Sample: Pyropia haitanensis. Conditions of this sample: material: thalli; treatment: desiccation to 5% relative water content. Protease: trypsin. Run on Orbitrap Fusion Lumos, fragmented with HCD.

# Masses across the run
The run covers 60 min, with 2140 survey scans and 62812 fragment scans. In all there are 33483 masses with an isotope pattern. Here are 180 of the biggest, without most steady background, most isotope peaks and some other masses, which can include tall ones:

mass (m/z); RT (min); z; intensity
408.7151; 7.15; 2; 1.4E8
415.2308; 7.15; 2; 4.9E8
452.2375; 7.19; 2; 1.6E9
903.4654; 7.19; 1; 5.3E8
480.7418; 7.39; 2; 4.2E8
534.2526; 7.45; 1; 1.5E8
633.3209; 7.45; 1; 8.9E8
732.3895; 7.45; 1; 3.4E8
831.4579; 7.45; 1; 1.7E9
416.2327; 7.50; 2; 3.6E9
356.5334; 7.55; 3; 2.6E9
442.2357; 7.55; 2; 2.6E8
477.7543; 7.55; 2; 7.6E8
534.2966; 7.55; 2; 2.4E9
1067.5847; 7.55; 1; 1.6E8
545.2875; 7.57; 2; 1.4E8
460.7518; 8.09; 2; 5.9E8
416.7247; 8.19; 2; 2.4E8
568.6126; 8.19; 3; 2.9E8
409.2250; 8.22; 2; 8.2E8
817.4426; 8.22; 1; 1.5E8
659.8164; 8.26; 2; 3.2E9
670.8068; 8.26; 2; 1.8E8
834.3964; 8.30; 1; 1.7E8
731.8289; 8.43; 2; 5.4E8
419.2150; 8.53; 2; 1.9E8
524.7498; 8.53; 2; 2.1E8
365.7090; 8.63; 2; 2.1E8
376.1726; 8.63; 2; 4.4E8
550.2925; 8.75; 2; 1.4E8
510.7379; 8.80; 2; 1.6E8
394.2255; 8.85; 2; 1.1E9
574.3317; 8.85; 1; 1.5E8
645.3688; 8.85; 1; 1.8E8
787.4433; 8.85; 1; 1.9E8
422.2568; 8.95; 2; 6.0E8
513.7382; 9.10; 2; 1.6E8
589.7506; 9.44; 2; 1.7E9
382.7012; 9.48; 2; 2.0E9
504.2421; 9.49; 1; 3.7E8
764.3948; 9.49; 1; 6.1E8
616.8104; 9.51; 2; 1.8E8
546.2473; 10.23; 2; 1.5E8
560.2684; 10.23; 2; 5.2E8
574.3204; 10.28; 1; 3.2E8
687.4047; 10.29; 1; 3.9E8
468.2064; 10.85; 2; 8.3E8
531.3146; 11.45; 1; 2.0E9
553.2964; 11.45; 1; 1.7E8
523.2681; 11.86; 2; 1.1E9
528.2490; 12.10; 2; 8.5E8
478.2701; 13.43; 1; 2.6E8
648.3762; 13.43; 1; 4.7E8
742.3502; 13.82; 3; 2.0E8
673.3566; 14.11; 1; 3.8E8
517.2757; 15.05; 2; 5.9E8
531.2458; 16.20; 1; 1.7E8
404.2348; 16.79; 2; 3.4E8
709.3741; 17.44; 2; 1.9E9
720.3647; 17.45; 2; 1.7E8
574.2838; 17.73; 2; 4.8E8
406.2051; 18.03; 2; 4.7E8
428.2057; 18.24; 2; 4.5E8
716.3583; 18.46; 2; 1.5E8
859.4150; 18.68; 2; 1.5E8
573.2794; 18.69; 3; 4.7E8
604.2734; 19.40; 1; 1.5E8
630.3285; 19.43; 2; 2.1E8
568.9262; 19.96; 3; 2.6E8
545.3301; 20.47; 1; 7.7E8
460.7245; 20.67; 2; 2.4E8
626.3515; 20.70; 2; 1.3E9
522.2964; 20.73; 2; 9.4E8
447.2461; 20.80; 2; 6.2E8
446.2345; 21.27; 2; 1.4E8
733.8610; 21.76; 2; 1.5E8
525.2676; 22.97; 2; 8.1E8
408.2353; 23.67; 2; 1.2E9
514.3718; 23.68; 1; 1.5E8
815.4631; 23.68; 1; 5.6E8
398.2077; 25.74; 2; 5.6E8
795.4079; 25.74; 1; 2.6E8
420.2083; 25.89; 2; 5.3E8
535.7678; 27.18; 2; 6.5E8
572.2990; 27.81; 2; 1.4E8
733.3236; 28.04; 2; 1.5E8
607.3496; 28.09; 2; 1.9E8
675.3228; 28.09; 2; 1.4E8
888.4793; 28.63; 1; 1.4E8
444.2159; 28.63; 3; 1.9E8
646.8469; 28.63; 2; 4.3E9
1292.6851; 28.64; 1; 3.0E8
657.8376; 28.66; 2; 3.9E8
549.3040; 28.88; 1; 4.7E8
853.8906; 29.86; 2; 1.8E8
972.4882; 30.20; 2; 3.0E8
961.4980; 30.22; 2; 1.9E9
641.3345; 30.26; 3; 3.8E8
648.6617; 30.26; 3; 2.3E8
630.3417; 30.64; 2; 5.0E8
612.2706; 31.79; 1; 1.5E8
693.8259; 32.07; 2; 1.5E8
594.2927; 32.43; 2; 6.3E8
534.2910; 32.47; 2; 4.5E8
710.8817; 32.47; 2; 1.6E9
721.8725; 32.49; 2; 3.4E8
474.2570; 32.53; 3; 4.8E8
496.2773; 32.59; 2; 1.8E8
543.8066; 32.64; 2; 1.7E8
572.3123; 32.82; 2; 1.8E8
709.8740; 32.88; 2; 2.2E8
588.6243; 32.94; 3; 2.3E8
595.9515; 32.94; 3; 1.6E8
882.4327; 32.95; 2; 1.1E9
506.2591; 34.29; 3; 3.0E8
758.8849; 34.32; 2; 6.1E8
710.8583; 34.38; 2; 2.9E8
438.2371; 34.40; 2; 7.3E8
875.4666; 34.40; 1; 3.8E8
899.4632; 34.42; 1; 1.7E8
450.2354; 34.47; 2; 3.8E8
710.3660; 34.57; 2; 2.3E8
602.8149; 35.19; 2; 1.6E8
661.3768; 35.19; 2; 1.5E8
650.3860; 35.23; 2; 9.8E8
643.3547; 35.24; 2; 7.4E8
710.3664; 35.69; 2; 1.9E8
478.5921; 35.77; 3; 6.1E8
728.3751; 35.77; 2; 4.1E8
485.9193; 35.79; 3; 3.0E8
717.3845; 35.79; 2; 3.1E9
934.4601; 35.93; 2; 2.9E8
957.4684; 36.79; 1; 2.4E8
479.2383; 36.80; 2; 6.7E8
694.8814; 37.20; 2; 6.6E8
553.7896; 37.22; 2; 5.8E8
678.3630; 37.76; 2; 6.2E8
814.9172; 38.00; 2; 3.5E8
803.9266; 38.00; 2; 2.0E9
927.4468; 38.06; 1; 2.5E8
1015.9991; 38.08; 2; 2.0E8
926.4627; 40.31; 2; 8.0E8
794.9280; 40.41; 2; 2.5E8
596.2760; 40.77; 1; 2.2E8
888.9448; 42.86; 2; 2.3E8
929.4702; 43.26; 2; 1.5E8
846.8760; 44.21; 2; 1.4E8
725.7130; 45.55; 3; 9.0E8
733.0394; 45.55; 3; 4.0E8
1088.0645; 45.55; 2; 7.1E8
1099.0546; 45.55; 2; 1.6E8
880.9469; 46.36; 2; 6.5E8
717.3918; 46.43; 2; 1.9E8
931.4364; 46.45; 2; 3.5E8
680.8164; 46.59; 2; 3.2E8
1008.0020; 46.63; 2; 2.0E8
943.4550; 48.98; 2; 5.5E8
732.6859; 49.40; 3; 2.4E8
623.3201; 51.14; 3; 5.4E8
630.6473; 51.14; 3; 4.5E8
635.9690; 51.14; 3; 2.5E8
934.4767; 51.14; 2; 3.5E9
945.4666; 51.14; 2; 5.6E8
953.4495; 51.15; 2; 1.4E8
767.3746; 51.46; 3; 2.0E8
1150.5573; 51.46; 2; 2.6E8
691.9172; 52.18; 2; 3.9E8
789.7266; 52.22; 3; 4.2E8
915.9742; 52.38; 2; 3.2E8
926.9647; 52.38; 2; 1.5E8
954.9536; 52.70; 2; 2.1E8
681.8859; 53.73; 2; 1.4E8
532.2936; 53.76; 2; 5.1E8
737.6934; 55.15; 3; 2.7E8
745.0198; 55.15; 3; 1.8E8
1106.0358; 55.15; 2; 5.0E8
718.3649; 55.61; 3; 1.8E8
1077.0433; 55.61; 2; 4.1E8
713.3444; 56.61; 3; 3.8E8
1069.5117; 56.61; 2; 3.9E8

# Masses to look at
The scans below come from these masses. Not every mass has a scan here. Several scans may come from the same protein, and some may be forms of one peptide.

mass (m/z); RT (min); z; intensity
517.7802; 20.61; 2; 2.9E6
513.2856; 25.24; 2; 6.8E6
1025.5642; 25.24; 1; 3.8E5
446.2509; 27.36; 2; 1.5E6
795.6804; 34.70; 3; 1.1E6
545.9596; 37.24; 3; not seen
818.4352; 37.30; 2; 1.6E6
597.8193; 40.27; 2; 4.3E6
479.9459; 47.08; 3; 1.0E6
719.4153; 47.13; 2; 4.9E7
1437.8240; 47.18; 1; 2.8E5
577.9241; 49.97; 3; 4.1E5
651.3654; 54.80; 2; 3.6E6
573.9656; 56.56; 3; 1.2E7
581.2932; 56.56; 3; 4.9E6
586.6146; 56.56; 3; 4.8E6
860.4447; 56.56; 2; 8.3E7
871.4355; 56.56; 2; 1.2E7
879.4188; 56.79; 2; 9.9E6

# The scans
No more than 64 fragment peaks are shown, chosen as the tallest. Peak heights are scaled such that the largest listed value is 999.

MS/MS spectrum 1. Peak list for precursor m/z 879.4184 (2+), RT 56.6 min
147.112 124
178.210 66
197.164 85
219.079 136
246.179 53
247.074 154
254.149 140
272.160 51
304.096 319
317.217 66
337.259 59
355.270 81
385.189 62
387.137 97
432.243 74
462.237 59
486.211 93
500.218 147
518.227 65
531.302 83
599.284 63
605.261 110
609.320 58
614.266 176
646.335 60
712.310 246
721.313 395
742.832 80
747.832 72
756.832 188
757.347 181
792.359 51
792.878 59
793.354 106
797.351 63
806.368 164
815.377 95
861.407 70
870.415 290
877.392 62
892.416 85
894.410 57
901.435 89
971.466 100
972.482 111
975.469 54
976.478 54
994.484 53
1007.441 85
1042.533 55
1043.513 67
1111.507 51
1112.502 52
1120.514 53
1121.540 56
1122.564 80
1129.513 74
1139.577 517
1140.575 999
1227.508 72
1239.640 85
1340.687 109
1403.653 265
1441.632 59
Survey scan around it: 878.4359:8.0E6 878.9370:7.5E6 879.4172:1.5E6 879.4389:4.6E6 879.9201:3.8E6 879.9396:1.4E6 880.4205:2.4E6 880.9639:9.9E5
Explained peaks: 147.112 [y_1], 246.179 [y_2], 317.217 [y_3], 432.243 [y_4], 531.302 [y_5], 646.335 [y_6], 1112.502 [b_10], 1227.508 [b_11], 1441.632 [b_13], 806.368 [y_15-NH3 2+], 870.415 [prec-H2O 2+]
Putative IDs:
1. ENAGYIEALLDVDAVK plus a calcium ion in place of two protons (+37.947 Da), site not determined: 0.40
2. DMGLSVPSAGSFFDTVK: 0.10
The fragments do not clearly separate these candidates.
Protein: Uncharacterized protein (I4F81_005240, A0ACC3BXP8, Pyropia yezoensis), if the peptide is right

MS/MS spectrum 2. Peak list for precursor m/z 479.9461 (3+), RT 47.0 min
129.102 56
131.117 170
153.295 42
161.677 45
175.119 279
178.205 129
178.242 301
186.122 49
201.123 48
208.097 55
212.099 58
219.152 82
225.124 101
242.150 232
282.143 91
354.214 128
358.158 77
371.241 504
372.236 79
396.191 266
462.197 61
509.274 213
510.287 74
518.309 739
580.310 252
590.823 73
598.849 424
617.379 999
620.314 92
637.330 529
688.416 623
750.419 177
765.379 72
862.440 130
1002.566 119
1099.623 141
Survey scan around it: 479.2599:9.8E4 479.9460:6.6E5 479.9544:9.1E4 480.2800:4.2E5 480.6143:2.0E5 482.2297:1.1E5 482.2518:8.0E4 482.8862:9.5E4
Explained peaks: 175.119 [y_1], 371.241 [y_3], 186.122 [y_3 2+], 518.309 [y_4], 617.379 [y_5], 688.416 [y_6], 1002.566 [y_9], 1099.623 [y_10], 598.849 [y_11 2+], 242.150 [b_2], 637.330 [b_6], 750.419 [b_7], 354.214 [y_3-NH3], 225.124 [b_2-NH3], 620.314 [b_6-NH3], 282.143 [PPS internal], 396.191 [PPSN internal], 509.274 [PPSNL internal], 580.310 [PPSNLA internal]
Putative IDs:
1. LQPPSNLAVFPVR: 0.99
Protein: Uncharacterized protein (I4F81_005240, A0ACC3BXP8, Pyropia yezoensis)

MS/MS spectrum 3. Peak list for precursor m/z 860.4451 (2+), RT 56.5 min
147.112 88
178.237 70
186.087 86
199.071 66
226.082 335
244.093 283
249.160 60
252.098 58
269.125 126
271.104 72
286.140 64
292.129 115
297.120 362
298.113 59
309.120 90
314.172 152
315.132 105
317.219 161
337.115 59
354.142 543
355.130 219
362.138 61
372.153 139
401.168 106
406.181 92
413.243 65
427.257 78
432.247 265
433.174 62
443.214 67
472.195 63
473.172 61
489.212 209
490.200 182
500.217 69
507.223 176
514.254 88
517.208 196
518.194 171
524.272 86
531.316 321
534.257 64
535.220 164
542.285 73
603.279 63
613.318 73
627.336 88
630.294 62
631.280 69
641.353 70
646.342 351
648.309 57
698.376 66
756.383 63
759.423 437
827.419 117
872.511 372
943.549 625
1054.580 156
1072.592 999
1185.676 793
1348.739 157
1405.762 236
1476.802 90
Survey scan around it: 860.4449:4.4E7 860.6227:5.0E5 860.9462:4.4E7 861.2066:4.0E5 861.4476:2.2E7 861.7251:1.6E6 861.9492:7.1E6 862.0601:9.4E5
Explained peaks: 147.112 [y_1], 317.219 [y_3], 432.247 [y_4], 531.316 [y_5], 646.342 [y_6], 759.423 [y_7], 872.511 [y_8], 943.549 [y_9], 1072.592 [y_10], 1185.676 [y_11], 1348.739 [y_12], 1405.762 [y_13], 1476.802 [y_14], 244.093 [b_2], 315.132 [b_3], 372.153 [b_4], 535.220 [b_5], 1054.580 [y_10-H2O], 226.082 [b_2-H2O], 297.120 [b_3-H2O], 354.142 [b_4-H2O], 517.208 [b_5-H2O], 518.194 [b_5-NH3], 630.294 [b_6-H2O], 631.280 [b_6-NH3], 507.223 [a_5], 186.087 [NA internal], 286.140 [VDA internal], 292.129 [AGY internal], 314.172 [IEA internal], 401.168 [DVDA internal], 413.243 [ALLD internal], 427.257 [IEAL internal], 443.214 [LDVD internal]
Putative IDs:
1. ENAGYIEALLDVDAVK: 0.99
Protein: Uncharacterized protein (I4F81_005240, A0ACC3BXP8, Pyropia yezoensis)

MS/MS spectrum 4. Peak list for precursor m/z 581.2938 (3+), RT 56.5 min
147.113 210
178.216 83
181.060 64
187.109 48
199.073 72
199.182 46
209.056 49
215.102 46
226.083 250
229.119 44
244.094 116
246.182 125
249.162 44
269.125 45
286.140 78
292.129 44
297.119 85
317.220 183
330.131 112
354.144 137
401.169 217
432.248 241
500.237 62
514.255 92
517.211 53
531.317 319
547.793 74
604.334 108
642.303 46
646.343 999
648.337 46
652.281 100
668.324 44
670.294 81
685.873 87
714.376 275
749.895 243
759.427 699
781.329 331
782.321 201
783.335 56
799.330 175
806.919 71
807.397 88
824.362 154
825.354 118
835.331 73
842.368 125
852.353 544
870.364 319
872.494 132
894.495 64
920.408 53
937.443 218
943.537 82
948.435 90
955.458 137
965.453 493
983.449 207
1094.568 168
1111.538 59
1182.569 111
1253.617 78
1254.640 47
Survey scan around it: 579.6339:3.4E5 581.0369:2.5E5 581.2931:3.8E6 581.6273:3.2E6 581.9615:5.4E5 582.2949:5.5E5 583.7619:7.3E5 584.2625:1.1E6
Against scan 3, the neutral mass is about 21.98 Da heavier. Recurring here: scan 3's b_2, y_1, y_3, y_4, y_5, y_6, y_7 and y_9. Shifted by that mass: that scan's y_10 to 1094.568.
Explained peaks: 147.113 [y_1], 246.182 [y_2], 317.220 [y_3], 432.248 [y_4], 531.317 [y_5], 646.343 [y_6], 759.427 [y_7], 943.537 [y_9], 1094.568 [y_10], 547.793 [y_10 2+], 604.334 [y_11 2+], 685.873 [y_12 2+], 714.376 [y_13 2+], 749.895 [y_14 2+], 806.919 [y_15 2+], 244.094 [b_2], 799.330 [b_7], 870.364 [b_8], 983.449 [b_9], 226.083 [b_2-H2O], 297.119 [b_3-H2O], 354.144 [b_4-H2O], 517.211 [b_5-H2O], 852.353 [b_8-H2O], 842.368 [a_8], 955.458 [a_9], 187.109 [DV-CO internal], 215.102 [DV internal], 229.119 [LD internal], 286.140 [VDA internal], 292.129 [AGY internal], 330.131 [DVD internal], 401.169 [DVDA internal]
Putative IDs:
1. ENAGYIEALLDVDAVK with a sodium ion in place of a proton (+21.982 Da) (unlocalised): 0.90
Protein: Uncharacterized protein (I4F81_005240, A0ACC3BXP8, Pyropia yezoensis)

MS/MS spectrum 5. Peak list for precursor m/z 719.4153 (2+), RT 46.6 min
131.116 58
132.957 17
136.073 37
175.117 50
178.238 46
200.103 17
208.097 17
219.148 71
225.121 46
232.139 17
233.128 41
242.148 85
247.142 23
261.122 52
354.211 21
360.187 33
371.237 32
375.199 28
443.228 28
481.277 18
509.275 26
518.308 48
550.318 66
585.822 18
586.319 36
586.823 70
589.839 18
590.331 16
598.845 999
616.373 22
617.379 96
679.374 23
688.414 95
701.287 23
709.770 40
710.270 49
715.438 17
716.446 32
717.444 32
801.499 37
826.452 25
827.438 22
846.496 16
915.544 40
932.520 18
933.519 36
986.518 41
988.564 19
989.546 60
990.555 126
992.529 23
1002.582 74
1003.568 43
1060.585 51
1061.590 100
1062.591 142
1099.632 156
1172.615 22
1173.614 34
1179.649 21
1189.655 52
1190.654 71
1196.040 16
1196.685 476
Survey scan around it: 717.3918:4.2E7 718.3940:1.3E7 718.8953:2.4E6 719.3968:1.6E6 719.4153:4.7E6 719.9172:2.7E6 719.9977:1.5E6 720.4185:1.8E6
Same neutral mass as scan 2, in a different charge state and at about the same time. The peaks in common include scan 2's y_1, y_3, y_4, y_5, y_6, y_9, y_10 and y_11 2+.
Explained peaks: 175.117 [y_1], 371.237 [y_3], 518.308 [y_4], 617.379 [y_5], 688.414 [y_6], 801.499 [y_7], 915.544 [y_8], 1002.582 [y_9], 1099.632 [y_10], 550.318 [y_10 2+], 1196.685 [y_11], 598.845 [y_11 2+], 242.148 [b_2], 354.211 [y_3-NH3], 1179.649 [y_11-NH3], 589.839 [y_11-H2O 2+], 590.331 [y_11-NH3 2+], 225.121 [b_2-NH3], 219.148 [VF-CO internal], 247.142 [VF internal], 509.275 [PPSNL internal]
Putative IDs:
1. LQPPSNLAVFPVR: 0.99
Protein: Uncharacterized protein (I4F81_005240, A0ACC3BXP8, Pyropia yezoensis)

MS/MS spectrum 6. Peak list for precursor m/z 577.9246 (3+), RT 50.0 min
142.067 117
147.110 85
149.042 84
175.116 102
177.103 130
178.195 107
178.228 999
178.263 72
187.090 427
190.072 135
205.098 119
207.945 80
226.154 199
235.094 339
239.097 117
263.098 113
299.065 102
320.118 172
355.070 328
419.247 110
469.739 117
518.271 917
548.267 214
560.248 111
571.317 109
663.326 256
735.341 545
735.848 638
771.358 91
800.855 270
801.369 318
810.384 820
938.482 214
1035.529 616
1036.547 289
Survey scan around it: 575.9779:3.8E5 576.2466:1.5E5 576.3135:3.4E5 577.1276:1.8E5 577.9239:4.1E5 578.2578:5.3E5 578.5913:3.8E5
Explained peaks: 175.116 [y_1], 419.247 [y_3], 663.326 [y_5], 810.384 [y_6], 938.482 [y_7], 469.739 [y_7 2+], 1035.529 [y_8], 518.271 [y_8 2+], 735.341 [y_12 2+], 800.855 [y_13 2+], 235.094 [a_2], 177.103 [GF-CO internal], 205.098 [GF internal], 226.154 [PK internal], 735.848 [y_12 2+ M+1]
Putative IDs:
1. MMGFDDPKFDELMR: 0.99
Protein: Uncharacterized protein (I4F81_004050, A0ACC3BTU6, Pyropia yezoensis)

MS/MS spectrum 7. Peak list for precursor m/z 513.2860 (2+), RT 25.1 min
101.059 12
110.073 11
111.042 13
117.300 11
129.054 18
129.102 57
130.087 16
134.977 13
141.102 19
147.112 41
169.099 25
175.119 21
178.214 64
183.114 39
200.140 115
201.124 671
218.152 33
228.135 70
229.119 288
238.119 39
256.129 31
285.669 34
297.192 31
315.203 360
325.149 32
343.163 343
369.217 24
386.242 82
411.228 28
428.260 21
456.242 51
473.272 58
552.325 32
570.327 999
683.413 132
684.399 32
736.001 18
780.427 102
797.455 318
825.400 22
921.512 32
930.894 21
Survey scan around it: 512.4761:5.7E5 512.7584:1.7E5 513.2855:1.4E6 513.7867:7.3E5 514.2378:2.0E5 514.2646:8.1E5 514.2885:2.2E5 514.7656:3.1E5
Explained peaks: 147.112 [y_1], 218.152 [y_2], 315.203 [y_3], 386.242 [y_4], 473.272 [y_5], 570.327 [y_6], 285.669 [y_6 2+], 683.413 [y_7], 797.455 [y_8], 229.119 [b_2], 343.163 [b_3], 456.242 [b_4], 129.102 [y_1-H2O], 130.087 [y_1-NH3], 200.140 [y_2-H2O], 297.192 [y_3-H2O], 369.217 [y_4-NH3], 228.135 [y_5-H2O 2+], 780.427 [y_8-NH3], 325.149 [b_3-H2O], 201.124 [a_2], 141.102 [AP-CO internal], 169.099 [AP internal], 238.119 [PSA-H2O internal], 256.129 [PSA internal]
Putative IDs:
1. DLNLPSAPAK: 0.99
Protein: Uncharacterized protein (I4F81_003587, A0ACC3BSJ9, Pyropia yezoensis)

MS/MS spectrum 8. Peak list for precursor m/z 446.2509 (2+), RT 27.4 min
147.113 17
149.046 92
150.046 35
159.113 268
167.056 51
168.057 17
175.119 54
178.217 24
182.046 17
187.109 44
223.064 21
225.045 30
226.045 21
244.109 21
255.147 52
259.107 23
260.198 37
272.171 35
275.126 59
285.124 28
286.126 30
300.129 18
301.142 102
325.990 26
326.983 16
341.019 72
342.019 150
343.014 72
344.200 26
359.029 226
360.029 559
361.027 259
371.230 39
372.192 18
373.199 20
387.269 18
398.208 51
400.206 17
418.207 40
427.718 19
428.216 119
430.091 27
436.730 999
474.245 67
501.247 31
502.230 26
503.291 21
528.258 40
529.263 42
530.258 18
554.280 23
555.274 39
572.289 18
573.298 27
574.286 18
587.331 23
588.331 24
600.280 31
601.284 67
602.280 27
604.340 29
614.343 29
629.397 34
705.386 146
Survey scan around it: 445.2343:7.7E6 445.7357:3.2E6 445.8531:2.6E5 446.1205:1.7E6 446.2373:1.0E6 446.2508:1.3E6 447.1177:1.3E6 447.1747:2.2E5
Explained peaks: 147.113 [y_1], 260.198 [y_2], 503.291 [y_4], 604.340 [y_5], 705.386 [y_6], 187.109 [b_2], 344.200 [y_6-H2O 2+], 428.216 [b_5-H2O], 159.113 [a_2]
Putative IDs:
1. SVTTGWIK: 0.60
Protein: Uncharacterized protein (I4F81_004050, A0ACC3BTU6, Pyropia yezoensis), if the peptide is right

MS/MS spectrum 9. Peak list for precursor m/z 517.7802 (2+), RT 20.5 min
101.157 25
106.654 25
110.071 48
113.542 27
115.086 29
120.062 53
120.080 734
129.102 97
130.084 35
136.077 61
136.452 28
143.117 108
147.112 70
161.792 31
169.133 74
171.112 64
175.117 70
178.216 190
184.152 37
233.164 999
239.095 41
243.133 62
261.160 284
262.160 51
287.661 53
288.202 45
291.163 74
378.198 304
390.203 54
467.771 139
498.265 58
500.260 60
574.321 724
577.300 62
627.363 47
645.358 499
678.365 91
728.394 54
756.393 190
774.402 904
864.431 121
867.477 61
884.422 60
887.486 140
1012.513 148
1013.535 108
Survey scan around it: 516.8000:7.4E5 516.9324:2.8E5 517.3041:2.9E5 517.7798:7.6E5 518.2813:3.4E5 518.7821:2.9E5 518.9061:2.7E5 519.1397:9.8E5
Explained peaks: 147.112 [y_1], 291.163 [y_3], 378.198 [y_4], 574.321 [y_6], 287.661 [y_6 2+], 645.358 [y_7], 774.402 [y_8], 887.486 [y_9], 261.160 [b_2], 390.203 [b_3], 129.102 [y_1-H2O], 130.084 [y_1-NH3], 756.393 [y_8-H2O], 233.164 [a_2], 243.133 [LE internal], 120.080 [Imm-F]
Putative IDs:
1. FLEAPVSGSK: 0.99
Protein: Uncharacterized protein (I4F81_003803, A0ACC3BU24, Pyropia yezoensis)

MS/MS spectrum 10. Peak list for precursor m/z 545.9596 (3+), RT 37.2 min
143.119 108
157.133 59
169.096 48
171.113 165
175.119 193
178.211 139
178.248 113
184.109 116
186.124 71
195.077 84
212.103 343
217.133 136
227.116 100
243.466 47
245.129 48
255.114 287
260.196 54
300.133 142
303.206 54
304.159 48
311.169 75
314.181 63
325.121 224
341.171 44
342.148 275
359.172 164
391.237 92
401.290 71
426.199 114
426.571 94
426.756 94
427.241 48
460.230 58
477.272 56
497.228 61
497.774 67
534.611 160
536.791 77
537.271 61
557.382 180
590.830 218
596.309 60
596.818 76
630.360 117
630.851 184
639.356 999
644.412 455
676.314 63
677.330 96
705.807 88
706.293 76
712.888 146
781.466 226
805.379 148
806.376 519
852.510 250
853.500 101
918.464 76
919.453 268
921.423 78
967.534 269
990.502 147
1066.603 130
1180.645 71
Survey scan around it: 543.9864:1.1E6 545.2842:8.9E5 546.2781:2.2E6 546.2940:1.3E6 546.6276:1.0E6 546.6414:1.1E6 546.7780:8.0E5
Explained peaks: 175.119 [y_1], 401.290 [y_3], 557.382 [y_5], 644.412 [y_6], 781.466 [y_7], 391.237 [y_7 2+], 852.510 [y_8], 426.756 [y_8 2+], 967.534 [y_9], 1066.603 [y_10], 1180.645 [y_11], 590.830 [y_11 2+], 639.356 [y_12 2+], 426.571 [y_12 3+], 712.888 [y_13 2+], 212.103 [b_2], 359.172 [b_3], 195.077 [b_2-NH3], 342.148 [b_3-NH3], 184.109 [a_2], 217.133 [PF-CO internal], 245.129 [PF internal], 426.199 [PNVD internal]
Putative IDs:
1. NPFPNVDAHSGVLLR: 0.99
Protein: Uncharacterized protein (I4F81_004050, A0ACC3BTU6, Pyropia yezoensis)

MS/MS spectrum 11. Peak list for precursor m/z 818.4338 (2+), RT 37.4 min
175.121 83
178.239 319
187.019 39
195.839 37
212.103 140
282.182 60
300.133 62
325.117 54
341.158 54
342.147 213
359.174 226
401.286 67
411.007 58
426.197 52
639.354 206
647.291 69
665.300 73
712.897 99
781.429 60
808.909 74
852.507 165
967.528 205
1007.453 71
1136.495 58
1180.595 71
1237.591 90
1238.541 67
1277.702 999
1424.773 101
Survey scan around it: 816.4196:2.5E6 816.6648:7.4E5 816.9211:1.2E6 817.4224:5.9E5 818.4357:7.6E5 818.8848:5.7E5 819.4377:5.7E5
Same neutral mass as scan 10, in a different charge state and at about the same time. Shared peaks include that scan's b_2, b_3, y_1, y_3, y_8, y_9, y_12 2+ and y_13 2+.
Explained peaks: 175.121 [y_1], 401.286 [y_3], 852.507 [y_8], 967.528 [y_9], 1277.702 [y_12], 639.354 [y_12 2+], 1424.773 [y_13], 712.897 [y_13 2+], 212.103 [b_2], 359.174 [b_3], 1136.495 [b_11], 341.158 [b_3-H2O], 342.147 [b_3-NH3], 426.197 [PNVD internal]
Putative IDs:
1. NPFPNVDAHSGVLLR: 0.99
Protein: Uncharacterized protein (I4F81_004050, A0ACC3BTU6, Pyropia yezoensis)

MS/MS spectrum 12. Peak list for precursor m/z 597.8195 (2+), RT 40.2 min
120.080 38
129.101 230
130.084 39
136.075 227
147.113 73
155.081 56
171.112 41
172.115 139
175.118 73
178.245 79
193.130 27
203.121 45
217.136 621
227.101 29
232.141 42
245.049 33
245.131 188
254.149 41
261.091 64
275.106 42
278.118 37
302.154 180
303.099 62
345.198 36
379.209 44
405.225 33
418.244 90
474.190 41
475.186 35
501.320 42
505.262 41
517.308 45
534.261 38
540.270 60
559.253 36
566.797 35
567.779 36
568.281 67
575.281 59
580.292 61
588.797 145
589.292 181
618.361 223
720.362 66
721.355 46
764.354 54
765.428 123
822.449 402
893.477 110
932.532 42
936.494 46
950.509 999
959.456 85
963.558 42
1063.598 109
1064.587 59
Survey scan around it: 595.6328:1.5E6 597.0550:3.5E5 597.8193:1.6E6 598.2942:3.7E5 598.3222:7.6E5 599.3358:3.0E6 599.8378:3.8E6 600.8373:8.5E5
Explained peaks: 175.118 [y_1], 232.141 [y_2], 418.244 [y_4], 517.308 [y_5], 618.361 [y_6], 765.428 [y_7], 822.449 [y_8], 893.477 [y_9], 950.509 [y_10], 1063.598 [y_11], 245.131 [b_2], 302.154 [b_3], 217.136 [a_2], 171.112 [LG internal], 120.080 [Imm-F]
Putative IDs:
1. MLGAGFTVSVGR: 0.99
Protein: Uncharacterized protein (I4F81_003587, A0ACC3BSJ9, Pyropia yezoensis)

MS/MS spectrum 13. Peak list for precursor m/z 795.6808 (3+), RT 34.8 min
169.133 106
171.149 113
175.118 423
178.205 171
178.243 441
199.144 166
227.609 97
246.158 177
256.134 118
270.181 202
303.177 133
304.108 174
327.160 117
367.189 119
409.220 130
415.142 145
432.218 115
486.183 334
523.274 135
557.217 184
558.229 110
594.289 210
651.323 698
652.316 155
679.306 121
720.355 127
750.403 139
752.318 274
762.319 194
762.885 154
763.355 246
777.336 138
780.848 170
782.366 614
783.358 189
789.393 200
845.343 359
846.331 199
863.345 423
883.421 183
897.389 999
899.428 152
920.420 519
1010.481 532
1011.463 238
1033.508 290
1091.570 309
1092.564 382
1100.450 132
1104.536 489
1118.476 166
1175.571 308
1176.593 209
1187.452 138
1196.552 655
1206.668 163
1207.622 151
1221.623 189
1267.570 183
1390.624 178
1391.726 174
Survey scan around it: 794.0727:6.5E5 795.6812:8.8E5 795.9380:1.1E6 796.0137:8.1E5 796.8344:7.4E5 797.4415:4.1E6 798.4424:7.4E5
Explained peaks: 175.118 [y_1], 246.158 [y_2], 409.220 [y_3], 594.289 [y_5], 651.323 [y_6], 782.366 [y_7], 897.389 [y_8], 1010.481 [y_9], 1196.552 [y_11], 1267.570 [y_12], 863.345 [b_8], 1118.476 [b_11], 1100.450 [b_11-H2O]
Putative IDs:
1. SFHDGSMTPSAAGELDMGANYAR: 0.99
Protein: Uncharacterized protein (I4F81_004050, A0ACC3BTU6, Pyropia yezoensis)

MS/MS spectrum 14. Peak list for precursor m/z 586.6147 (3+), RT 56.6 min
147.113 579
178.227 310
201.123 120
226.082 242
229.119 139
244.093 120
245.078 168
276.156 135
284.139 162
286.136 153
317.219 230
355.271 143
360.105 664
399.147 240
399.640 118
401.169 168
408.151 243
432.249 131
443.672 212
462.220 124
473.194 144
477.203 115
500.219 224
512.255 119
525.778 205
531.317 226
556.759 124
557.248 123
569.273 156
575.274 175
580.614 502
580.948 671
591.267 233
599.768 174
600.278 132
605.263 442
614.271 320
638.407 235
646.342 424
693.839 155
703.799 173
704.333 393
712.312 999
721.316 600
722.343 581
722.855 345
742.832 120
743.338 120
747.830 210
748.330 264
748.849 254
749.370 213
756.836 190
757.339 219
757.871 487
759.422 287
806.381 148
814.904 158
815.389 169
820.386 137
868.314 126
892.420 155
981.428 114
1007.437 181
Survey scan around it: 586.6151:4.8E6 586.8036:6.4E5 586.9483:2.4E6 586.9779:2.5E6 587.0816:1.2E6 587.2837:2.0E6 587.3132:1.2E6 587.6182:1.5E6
Compared with scan 3, the neutral mass is about 37.95 Da heavier. The peaks in common include scan 3's b_2, y_1, y_3, y_4, y_5, y_6 and y_7.
Explained peaks: 147.113 [y_1], 317.219 [y_3], 432.249 [y_4], 531.317 [y_5], 646.342 [y_6], 759.422 [y_7], 693.839 [y_12 2+], 722.343 [y_13 2+], 757.871 [y_14 2+], 814.904 [y_15 2+], 244.093 [b_2], 749.370 [y_14-NH3 2+], 806.381 [y_15-NH3 2+], 226.082 [b_2-H2O], 868.314 [b_8-H2O], 580.614 [prec-H2O 3+], 580.948 [prec-NH3 3+], 401.169 [DVDA internal]
Putative IDs:
1. ENAGYIEALLDVDAVK with a calcium ion in place of two protons (+37.947 Da); the site is not settled: 0.90
Protein: Uncharacterized protein (I4F81_005240, A0ACC3BXP8, Pyropia yezoensis)

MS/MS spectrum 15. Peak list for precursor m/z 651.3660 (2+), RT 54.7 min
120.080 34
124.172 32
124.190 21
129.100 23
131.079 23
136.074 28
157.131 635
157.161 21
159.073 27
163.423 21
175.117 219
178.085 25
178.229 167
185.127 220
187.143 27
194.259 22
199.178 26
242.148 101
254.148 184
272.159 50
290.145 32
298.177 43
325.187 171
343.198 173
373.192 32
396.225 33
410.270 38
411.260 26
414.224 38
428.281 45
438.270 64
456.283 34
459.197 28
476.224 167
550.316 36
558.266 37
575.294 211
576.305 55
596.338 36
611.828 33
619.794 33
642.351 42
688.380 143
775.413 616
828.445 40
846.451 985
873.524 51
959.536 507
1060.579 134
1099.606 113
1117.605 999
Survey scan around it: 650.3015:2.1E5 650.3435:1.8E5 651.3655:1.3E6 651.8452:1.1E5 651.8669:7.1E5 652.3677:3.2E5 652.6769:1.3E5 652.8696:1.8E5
Explained peaks: 175.117 [y_1], 290.145 [y_2], 476.224 [y_3], 575.294 [y_4], 688.380 [y_5], 775.413 [y_6], 846.451 [y_7], 959.536 [y_8], 1060.579 [y_9], 1117.605 [y_10], 185.127 [b_2], 242.148 [b_3], 343.198 [b_4], 456.283 [b_5], 459.197 [y_3-NH3], 558.266 [y_4-NH3], 828.445 [y_7-H2O], 1099.606 [y_10-H2O], 325.187 [b_4-H2O], 438.270 [b_5-H2O], 596.338 [b_7-H2O], 157.131 [a_2], 642.351 [prec-H2O 2+], 254.148 [IGT-H2O internal], 272.159 [IGT internal]
Putative IDs:
1. AIGTLASLVWDR: 0.99
Protein: Uncharacterized protein (I4F81_004050, A0ACC3BTU6, Pyropia yezoensis)

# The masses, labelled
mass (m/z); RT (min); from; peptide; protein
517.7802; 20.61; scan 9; FLEAPVSGSK; Uncharacterized protein (A0ACC3BU24)
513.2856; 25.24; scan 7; DLNLPSAPAK; Uncharacterized protein (A0ACC3BSJ9)
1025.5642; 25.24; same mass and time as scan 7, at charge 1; DLNLPSAPAK; Uncharacterized protein (A0ACC3BSJ9)
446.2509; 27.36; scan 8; SVTTGWIK (uncertain); Uncharacterized protein (A0ACC3BTU6), if the peptide is right
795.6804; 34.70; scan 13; SFHDGSMTPSAAGELDMGANYAR; Uncharacterized protein (A0ACC3BTU6)
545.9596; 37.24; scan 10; NPFPNVDAHSGVLLR; Uncharacterized protein (A0ACC3BTU6)
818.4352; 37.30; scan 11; NPFPNVDAHSGVLLR; Uncharacterized protein (A0ACC3BTU6)
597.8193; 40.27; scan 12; MLGAGFTVSVGR; Uncharacterized protein (A0ACC3BSJ9)
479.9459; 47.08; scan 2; LQPPSNLAVFPVR; Uncharacterized protein (A0ACC3BXP8)
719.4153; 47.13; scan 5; LQPPSNLAVFPVR; Uncharacterized protein (A0ACC3BXP8)
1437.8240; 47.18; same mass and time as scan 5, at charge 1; LQPPSNLAVFPVR; Uncharacterized protein (A0ACC3BXP8)
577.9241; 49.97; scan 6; MMGFDDPKFDELMR; Uncharacterized protein (A0ACC3BTU6)
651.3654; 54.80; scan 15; AIGTLASLVWDR; Uncharacterized protein (A0ACC3BTU6)
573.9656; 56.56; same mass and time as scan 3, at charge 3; ENAGYIEALLDVDAVK; Uncharacterized protein (A0ACC3BXP8)
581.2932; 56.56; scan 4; ENAGYIEALLDVDAVK and a sodium ion in place of a proton (+21.982 Da), position not fixed by the fragments; Uncharacterized protein (A0ACC3BXP8)
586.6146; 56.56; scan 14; ENAGYIEALLDVDAVK, carrying a calcium ion in place of two protons (+37.947 Da) at an undetermined site; Uncharacterized protein (A0ACC3BXP8)
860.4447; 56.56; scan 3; ENAGYIEALLDVDAVK; Uncharacterized protein (A0ACC3BXP8)
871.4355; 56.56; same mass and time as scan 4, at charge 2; ENAGYIEALLDVDAVK + a sodium ion in place of a proton (+21.982 Da) (site open); Uncharacterized protein (A0ACC3BXP8)
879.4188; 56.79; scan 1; ENAGYIEALLDVDAVK plus a calcium ion in place of two protons (+37.947 Da), site not determined (only a guess); Uncharacterized protein (A0ACC3BXP8), if the peptide is right

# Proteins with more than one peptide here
- Scans 2, 3, 4, 5 and 14: 2 peptides of Uncharacterized protein (I4F81_005240, A0ACC3BXP8, Pyropia yezoensis). These scans cover residues 148-176 of its 199 residues. Scan 1 may belong here too.
- Scans 6, 10, 11, 13 and 15: 4 peptides of Uncharacterized protein (I4F81_004050, A0ACC3BTU6, Pyropia yezoensis). These scans cover residues 331-367, 508-522 and 541-552 of its 580 residues. Scan 8 may belong here too.
- Scans 7 and 12: 2 peptides of Uncharacterized protein (I4F81_003587, A0ACC3BSJ9, Pyropia yezoensis). These scans cover residues 378-387 and 405-416 of its 456 residues.